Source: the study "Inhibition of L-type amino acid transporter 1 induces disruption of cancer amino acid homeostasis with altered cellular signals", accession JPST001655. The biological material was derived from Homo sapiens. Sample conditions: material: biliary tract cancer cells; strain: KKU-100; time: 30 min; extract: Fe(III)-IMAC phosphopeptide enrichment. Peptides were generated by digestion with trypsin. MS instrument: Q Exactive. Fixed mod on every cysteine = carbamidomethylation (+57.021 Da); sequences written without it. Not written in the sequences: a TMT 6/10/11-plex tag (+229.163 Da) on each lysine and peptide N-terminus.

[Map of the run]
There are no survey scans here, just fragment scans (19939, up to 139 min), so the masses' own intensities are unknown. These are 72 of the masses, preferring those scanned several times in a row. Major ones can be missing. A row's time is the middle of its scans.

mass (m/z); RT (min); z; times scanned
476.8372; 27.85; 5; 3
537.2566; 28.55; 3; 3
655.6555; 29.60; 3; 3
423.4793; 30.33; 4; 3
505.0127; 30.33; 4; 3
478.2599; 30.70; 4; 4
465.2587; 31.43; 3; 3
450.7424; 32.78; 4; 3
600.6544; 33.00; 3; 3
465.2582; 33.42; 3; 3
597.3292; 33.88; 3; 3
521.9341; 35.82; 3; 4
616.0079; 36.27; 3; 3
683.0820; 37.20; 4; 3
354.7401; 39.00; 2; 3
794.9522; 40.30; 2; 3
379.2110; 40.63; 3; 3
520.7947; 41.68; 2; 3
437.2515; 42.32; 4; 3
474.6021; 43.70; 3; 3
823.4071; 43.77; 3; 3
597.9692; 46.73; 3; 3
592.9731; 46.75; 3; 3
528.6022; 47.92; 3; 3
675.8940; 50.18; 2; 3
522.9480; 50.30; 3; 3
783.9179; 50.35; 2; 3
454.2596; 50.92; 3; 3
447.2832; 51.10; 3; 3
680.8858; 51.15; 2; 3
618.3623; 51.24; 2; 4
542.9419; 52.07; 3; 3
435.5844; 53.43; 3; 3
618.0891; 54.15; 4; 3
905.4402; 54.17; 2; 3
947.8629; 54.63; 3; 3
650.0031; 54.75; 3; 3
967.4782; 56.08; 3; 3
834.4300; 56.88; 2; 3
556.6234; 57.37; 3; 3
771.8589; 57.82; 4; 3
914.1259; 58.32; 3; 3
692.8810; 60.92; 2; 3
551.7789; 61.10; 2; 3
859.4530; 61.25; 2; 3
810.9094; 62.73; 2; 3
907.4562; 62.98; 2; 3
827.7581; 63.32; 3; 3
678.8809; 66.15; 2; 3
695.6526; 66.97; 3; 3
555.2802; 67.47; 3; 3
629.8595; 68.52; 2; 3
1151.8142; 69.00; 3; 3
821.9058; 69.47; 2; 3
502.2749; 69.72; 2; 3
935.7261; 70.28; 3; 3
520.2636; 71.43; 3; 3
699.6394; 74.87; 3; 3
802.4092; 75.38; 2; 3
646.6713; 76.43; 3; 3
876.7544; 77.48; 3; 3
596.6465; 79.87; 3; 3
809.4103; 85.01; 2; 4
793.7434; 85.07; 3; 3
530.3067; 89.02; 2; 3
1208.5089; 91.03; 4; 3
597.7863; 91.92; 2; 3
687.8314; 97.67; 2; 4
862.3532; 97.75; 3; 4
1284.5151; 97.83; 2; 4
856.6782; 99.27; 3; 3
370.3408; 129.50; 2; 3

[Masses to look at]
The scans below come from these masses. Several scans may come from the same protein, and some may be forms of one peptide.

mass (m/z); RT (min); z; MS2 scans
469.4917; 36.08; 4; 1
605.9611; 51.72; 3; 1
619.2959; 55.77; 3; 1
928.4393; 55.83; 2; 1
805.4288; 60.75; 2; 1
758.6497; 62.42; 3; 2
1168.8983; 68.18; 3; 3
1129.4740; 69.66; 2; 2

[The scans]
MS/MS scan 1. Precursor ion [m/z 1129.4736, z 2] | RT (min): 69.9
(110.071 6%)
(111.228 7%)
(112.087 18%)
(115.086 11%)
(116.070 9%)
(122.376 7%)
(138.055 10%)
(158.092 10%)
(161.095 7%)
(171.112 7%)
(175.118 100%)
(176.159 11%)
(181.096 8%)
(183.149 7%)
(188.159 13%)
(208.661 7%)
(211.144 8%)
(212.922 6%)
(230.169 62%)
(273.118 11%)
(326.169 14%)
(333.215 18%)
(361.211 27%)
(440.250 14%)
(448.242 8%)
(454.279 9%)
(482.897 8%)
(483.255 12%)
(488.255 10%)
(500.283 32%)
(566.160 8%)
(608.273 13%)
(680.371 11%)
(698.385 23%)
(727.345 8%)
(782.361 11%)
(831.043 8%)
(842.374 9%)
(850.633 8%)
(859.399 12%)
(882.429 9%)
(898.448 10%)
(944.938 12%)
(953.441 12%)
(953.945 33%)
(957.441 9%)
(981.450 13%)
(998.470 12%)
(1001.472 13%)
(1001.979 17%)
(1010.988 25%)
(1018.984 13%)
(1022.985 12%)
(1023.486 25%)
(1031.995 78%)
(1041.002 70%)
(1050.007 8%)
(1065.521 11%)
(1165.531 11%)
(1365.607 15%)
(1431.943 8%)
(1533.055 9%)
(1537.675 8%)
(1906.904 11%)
ID: MSCFSRPS(ph)MS(ph)PTPLDR (0.90); else MSCFSRPS(ph)MSPT(ph)PLDR (0.05)
The doubt is over which residue is modified.
Peak annotations, taking the likeliest candidate:
175.118 → y1
500.283 → y4
698.385 → y6
361.211 → b1
448.242 → b2
608.273 → b3
842.374 → b5
998.470 → b6
158.092 → y1-17
273.118 → y2-17
483.255 → y4-17
680.371 → y6-18
898.448 → y8-98
981.450 → b6-17
333.215 → a1
326.169 → internal PLD
112.087 → immonium R-17
230.169 → whole tag

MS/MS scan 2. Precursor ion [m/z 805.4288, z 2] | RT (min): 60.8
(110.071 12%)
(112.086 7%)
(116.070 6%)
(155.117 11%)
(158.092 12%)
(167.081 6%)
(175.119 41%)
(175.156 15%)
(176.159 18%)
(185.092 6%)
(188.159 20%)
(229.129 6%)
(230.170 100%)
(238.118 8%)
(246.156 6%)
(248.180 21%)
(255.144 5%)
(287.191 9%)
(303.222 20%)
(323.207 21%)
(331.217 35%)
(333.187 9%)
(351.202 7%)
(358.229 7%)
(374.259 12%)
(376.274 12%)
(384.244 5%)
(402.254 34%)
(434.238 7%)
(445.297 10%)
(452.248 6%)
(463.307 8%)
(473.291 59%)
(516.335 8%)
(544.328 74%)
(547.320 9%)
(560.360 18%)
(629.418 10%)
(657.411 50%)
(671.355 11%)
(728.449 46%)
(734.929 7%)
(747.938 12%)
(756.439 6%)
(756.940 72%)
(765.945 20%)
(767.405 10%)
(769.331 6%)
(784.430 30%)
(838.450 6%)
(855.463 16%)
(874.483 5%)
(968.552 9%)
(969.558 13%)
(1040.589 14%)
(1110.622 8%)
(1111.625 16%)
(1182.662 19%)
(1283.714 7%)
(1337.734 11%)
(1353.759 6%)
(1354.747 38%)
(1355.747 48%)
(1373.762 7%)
ID: TAAALAPAS(ph)LTSAR (0.99)
Peak annotations:
175.119 → y1
246.156 → y2
333.187 → y3
434.238 → y4
547.320 → y5
331.217 → b1
402.254 → b2
473.291 → b3
544.328 → b4
657.411 → b5
728.449 → b6
158.092 → y1-17
229.129 → y2-17
784.430 → y8-98
855.463 → y9-98
968.552 → y10-98
1110.622 → y12-98
384.244 → b2-18
303.222 → a1
374.259 → a2
445.297 → a3
516.335 → a4
629.418 → a5
756.439 → parent-98^2
112.086 → immonium R-17
230.170 → whole tag

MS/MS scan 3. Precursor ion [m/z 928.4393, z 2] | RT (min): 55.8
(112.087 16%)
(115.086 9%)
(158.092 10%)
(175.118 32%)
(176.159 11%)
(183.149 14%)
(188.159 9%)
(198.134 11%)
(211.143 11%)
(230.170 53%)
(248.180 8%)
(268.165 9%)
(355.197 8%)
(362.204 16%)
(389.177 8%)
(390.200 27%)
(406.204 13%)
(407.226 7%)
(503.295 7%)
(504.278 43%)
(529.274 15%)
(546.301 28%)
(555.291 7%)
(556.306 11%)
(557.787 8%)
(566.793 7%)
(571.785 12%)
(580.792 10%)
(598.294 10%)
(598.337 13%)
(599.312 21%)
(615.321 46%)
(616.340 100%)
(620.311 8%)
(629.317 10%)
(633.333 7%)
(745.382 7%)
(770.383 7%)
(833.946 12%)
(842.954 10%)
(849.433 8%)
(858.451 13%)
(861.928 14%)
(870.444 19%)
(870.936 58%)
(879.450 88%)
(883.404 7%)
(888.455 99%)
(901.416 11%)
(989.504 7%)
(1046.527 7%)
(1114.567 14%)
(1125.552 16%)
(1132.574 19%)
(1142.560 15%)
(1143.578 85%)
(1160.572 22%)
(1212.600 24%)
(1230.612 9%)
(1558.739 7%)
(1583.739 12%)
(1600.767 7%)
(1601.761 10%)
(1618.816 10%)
ID: CRS(ph)PGMLEPLGSSR (0.99)
Peak annotations:
175.118 → y1
406.204 → y4
616.340 → y6
745.382 → y7
989.504 → y9
1046.527 → y10
1143.578 → y11
390.200 → b1
546.301 → b2
158.092 → y1-17
389.177 → y4-17
599.312 → y6-17
1212.600 → y12-98
529.274 → b2-17
615.321 → b3-98
1142.560 → b8-98
571.785 → b8-98^2
620.311 → b9-98^2
362.204 → a1
879.450 → parent-98^2
183.149 → internal PL-28
211.143 → internal PL
268.165 → internal PLG
355.197 → internal PLGS
112.087 → immonium R-17
230.170 → whole tag

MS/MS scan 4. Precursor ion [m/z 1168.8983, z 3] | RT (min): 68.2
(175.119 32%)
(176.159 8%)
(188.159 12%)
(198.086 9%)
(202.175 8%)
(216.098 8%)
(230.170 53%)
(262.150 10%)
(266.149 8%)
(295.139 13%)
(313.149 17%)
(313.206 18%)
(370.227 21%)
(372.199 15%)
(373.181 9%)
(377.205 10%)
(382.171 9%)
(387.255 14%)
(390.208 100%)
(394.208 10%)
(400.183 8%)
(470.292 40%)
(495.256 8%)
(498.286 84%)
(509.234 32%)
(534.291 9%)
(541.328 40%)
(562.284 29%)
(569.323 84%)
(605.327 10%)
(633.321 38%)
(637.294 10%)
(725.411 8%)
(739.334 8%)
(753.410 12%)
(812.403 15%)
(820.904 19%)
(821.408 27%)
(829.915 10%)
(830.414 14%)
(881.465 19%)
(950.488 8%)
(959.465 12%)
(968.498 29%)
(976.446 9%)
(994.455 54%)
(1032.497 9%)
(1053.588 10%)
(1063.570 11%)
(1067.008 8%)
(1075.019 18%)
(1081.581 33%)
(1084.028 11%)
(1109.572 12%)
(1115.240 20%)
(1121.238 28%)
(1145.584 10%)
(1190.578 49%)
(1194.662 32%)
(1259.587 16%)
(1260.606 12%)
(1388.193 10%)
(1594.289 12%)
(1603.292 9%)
ID: M(ox)GQAPSQSLLPPAQDQPRS(ph)PVPSAFSDQSR (0.90)
Peak annotations:
175.119 → y1
262.150 → y2
390.208 → y3
739.334 → y6
994.455 → y9
1190.578 → y11
377.205 → b1
562.284 → b3
633.321 → b4
1032.497 → b8
1145.584 → b9
372.199 → y3-18
373.181 → y3-17
976.446 → y9-18
1259.587 → y12-98
820.904 → y15-98^2
1075.019 → y20-98^2
370.227 → b2-64
498.286 → b3-64
569.323 → b4-64
753.410 → b6-64
881.465 → b7-64
968.498 → b8-64
1081.581 → b9-64
1194.662 → b10-64
534.291 → a3
605.327 → a4
266.149 → internal PPA
295.139 → internal PSQ-18
313.149 → internal PSQ
394.208 → internal PPAQ
400.183 → internal PSQS
509.234 → internal PPAQD
637.294 → internal PPAQDQ
230.170 → whole tag
821.408 → y15-98^2 13C

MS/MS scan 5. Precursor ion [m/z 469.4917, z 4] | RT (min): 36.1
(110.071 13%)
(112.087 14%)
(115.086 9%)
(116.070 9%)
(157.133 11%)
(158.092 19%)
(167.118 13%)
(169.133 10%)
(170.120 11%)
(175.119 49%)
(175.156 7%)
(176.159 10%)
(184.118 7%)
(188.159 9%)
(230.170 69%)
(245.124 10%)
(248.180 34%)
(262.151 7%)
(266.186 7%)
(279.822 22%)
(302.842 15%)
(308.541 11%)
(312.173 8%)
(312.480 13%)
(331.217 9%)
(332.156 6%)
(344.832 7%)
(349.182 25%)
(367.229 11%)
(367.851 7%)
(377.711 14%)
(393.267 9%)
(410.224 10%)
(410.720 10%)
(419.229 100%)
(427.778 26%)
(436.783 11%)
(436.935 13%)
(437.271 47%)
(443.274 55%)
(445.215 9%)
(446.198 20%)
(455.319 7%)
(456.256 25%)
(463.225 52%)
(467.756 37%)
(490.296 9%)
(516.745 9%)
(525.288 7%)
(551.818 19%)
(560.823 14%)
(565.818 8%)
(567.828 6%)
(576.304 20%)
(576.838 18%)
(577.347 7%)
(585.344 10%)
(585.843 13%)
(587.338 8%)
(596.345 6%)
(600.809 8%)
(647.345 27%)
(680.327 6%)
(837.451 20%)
ID: HSGSRT(ph)PPVALNSSR (0.95)
Peak annotations:
175.119 → y1
262.151 → y2
349.182 → y3
463.225 → y4
576.304 → y5
647.345 → y6
367.229 → b1
184.118 → b1^2
377.711 → b5^2
312.480 → b6^3
516.745 → b7^2
344.832 → b7^3
158.092 → y1-17
245.124 → y2-17
332.156 → y3-17
445.215 → y4-18
446.198 → y4-17
837.451 → b6-98
419.229 → b6-98^2
467.756 → b7-98^2
565.818 → b9-98^2
110.071 → immonium H
112.087 → immonium R-17
230.170 → whole tag

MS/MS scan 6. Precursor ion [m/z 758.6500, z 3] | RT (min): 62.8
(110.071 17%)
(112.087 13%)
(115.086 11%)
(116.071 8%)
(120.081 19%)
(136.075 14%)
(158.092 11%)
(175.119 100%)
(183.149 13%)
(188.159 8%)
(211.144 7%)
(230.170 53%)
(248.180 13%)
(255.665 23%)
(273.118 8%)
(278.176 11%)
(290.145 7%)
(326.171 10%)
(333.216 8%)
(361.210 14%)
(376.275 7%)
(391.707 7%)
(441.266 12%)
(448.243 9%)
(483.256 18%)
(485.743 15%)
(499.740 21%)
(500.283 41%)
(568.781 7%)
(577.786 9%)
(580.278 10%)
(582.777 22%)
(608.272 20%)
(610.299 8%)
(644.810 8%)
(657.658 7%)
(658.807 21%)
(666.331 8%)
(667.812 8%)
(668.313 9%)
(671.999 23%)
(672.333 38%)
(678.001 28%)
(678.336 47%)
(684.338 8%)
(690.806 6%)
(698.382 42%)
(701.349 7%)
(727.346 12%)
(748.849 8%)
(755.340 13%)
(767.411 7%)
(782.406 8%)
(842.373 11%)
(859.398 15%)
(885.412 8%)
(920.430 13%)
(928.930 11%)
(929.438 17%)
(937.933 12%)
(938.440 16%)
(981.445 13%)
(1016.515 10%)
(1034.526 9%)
Compared with scan 1, the neutral mass is about 16.00 Da heavier. The peaks in common include that scan's b1, b2, b3, b5, y1, y4 and y6.
ID: MSCFSRPS(ph)M(ox)S(ph)PTPLDR (0.98)
Peak annotations:
175.119 → y1
290.145 → y2
500.283 → y4
698.382 → y6
361.210 → b1
448.243 → b2
608.272 → b3
755.340 → b4
842.373 → b5
499.740 → b6^2
158.092 → y1-17
273.118 → y2-17
483.256 → y4-17
981.445 → b6-17
582.777 → b8-98^2
333.216 → a1
580.278 → a3
727.346 → a4
326.171 → internal PLD
112.087 → immonium R-17
120.081 → immonium F
230.170 → whole tag

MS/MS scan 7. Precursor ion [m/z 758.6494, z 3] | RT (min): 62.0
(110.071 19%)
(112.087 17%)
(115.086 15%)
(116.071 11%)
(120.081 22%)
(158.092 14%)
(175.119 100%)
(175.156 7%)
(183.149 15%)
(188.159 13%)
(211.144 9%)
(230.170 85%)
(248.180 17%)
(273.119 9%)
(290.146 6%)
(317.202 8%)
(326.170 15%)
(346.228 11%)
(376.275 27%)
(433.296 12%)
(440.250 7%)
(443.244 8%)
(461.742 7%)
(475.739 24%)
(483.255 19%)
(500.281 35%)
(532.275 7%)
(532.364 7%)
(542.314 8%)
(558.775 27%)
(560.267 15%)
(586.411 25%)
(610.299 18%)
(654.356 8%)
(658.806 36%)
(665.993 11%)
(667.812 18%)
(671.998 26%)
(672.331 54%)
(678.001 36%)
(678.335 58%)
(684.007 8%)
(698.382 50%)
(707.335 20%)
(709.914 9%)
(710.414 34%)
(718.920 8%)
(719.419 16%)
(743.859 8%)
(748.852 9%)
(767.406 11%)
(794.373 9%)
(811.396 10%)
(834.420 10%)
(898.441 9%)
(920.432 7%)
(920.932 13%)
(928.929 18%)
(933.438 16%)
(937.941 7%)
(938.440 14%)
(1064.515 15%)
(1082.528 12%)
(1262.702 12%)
The same precursor as scan 6. A modification may sit on another residue here, which would move the fragments between the two sites. The peaks in common include that scan's y1, y2, y4 and y6.
ID: M(ox)S(ph)CFSRPSMS(ph)PTPLDR (0.60); else M(ox)SCFS(ph)RPSMS(ph)PTPLDR (0.30)
The doubt is over which residue is modified.
Peak annotations, taking the likeliest candidate:
175.119 → y1
290.146 → y2
500.281 → y4
698.382 → y6
158.092 → y1-17
273.119 → y2-17
483.255 → y4-17
767.406 → y7-98
898.441 → y8-98
1082.528 → y10-98
326.170 → internal PLD
112.087 → immonium R-17
120.081 → immonium F
230.170 → whole tag

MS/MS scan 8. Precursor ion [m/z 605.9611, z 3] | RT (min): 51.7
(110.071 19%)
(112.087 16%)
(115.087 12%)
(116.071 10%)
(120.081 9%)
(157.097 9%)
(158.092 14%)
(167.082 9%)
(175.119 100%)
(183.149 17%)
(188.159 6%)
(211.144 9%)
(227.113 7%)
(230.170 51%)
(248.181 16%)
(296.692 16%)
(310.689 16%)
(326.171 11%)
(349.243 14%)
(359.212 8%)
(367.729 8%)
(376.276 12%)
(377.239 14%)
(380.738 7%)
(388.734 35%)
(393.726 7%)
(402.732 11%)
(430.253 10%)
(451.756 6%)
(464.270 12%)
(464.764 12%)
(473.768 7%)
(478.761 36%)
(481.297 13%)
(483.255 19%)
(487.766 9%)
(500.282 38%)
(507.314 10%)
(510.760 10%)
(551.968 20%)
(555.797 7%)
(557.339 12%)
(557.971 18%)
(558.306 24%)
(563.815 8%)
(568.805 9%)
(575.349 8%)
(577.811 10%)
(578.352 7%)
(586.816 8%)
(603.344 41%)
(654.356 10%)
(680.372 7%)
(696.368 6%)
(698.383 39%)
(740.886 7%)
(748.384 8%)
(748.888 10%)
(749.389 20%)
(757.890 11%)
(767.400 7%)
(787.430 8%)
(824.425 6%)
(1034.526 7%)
Compared with scan 6, this peptide measures about 458.07 Da lighter. Shared peaks include that scan's y1, y4 and y6.
ID: FSRPSM(ox)S(ph)PTPLDR (0.95)
Peak annotations:
175.119 → y1
500.282 → y4
698.383 → y6
377.239 → b1
464.270 → b2
310.689 → b3^2
359.212 → b4^2
402.732 → b5^2
158.092 → y1-17
483.255 → y4-17
680.372 → y6-18
767.400 → y7-98
603.344 → b3-17
787.430 → b5-17
393.726 → b5-18^2
510.760 → b7-98^2
349.243 → a1
326.171 → internal PLD
112.087 → immonium R-17
120.081 → immonium F
230.170 → whole tag

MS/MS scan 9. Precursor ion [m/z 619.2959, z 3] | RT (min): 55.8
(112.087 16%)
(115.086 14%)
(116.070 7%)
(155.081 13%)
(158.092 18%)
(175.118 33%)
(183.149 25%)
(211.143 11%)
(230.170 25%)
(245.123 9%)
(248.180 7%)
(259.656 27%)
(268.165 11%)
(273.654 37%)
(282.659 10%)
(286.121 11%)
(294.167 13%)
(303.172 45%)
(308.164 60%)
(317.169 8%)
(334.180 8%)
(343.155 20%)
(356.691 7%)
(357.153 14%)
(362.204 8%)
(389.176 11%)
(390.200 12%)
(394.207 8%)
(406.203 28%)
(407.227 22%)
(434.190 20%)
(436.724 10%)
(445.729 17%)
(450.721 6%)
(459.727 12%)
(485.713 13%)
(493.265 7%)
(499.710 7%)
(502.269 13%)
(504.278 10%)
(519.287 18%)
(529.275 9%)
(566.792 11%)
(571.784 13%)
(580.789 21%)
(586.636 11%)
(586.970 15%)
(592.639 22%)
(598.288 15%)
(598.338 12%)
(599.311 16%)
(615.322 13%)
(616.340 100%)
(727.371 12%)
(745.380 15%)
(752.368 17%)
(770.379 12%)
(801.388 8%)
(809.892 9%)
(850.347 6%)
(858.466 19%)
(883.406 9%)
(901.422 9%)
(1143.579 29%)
The same neutral mass as scan 3, at another charge and at about the same time. The peaks in common include that scan's b1, y1, y4, y6, y7 and y11.
ID: CRS(ph)PGMLEPLGSSR (0.99)
Peak annotations:
175.118 → y1
406.203 → y4
519.287 → y5
616.340 → y6
745.380 → y7
858.466 → y8
1143.579 → y11
390.200 → b1
273.654 → b2^2
357.153 → b3^2
434.190 → b5^2
499.710 → b6^2
158.092 → y1-17
245.123 → y2-17
389.176 → y4-17
599.311 → y6-17
727.371 → y7-18
529.275 → b2-17
615.322 → b3-98
308.164 → b3-98^2
356.691 → b4-98^2
850.347 → b5-17
450.721 → b6-98^2
571.784 → b8-98^2
362.204 → a1
586.636 → parent-98^3
155.081 → internal PG
183.149 → internal PL-28
211.143 → internal PL
268.165 → internal PLG
286.121 → internal PGM
112.087 → immonium R-17
230.170 → whole tag
586.970 → parent-98^3 13C

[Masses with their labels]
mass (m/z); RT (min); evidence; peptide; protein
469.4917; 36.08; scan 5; HSGSRT(ph)PPVALNSSR; SRRM2
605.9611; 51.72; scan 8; FSRPSM(ox)S(ph)PTPLDR; SRRM2
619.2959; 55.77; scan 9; CRS(ph)PGMLEPLGSSR; SRRM2
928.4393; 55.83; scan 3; CRS(ph)PGMLEPLGSSR; SRRM2
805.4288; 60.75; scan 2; TAAALAPAS(ph)LTSAR; SRRM2
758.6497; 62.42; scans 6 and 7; MSCFSRPS(ph)M(ox)S(ph)PTPLDR; SRRM2
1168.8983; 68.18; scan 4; M(ox)GQAPSQSLLPPAQDQPRS(ph)PVPSAFSDQSR; SRRM2
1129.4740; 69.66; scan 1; MSCFSRPS(ph)MS(ph)PTPLDR (site uncertain); SRRM2

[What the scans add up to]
- Scans 1, 2, 3, 4, 5, 6, 7, 8 and 9: 6 peptides of Serine/arginine repetitive matrix protein 2 (SRRM2, Q9UQ35). These scans cover residues 2099-2143, 2357-2370 and 2431-2460 of its 2752 residues.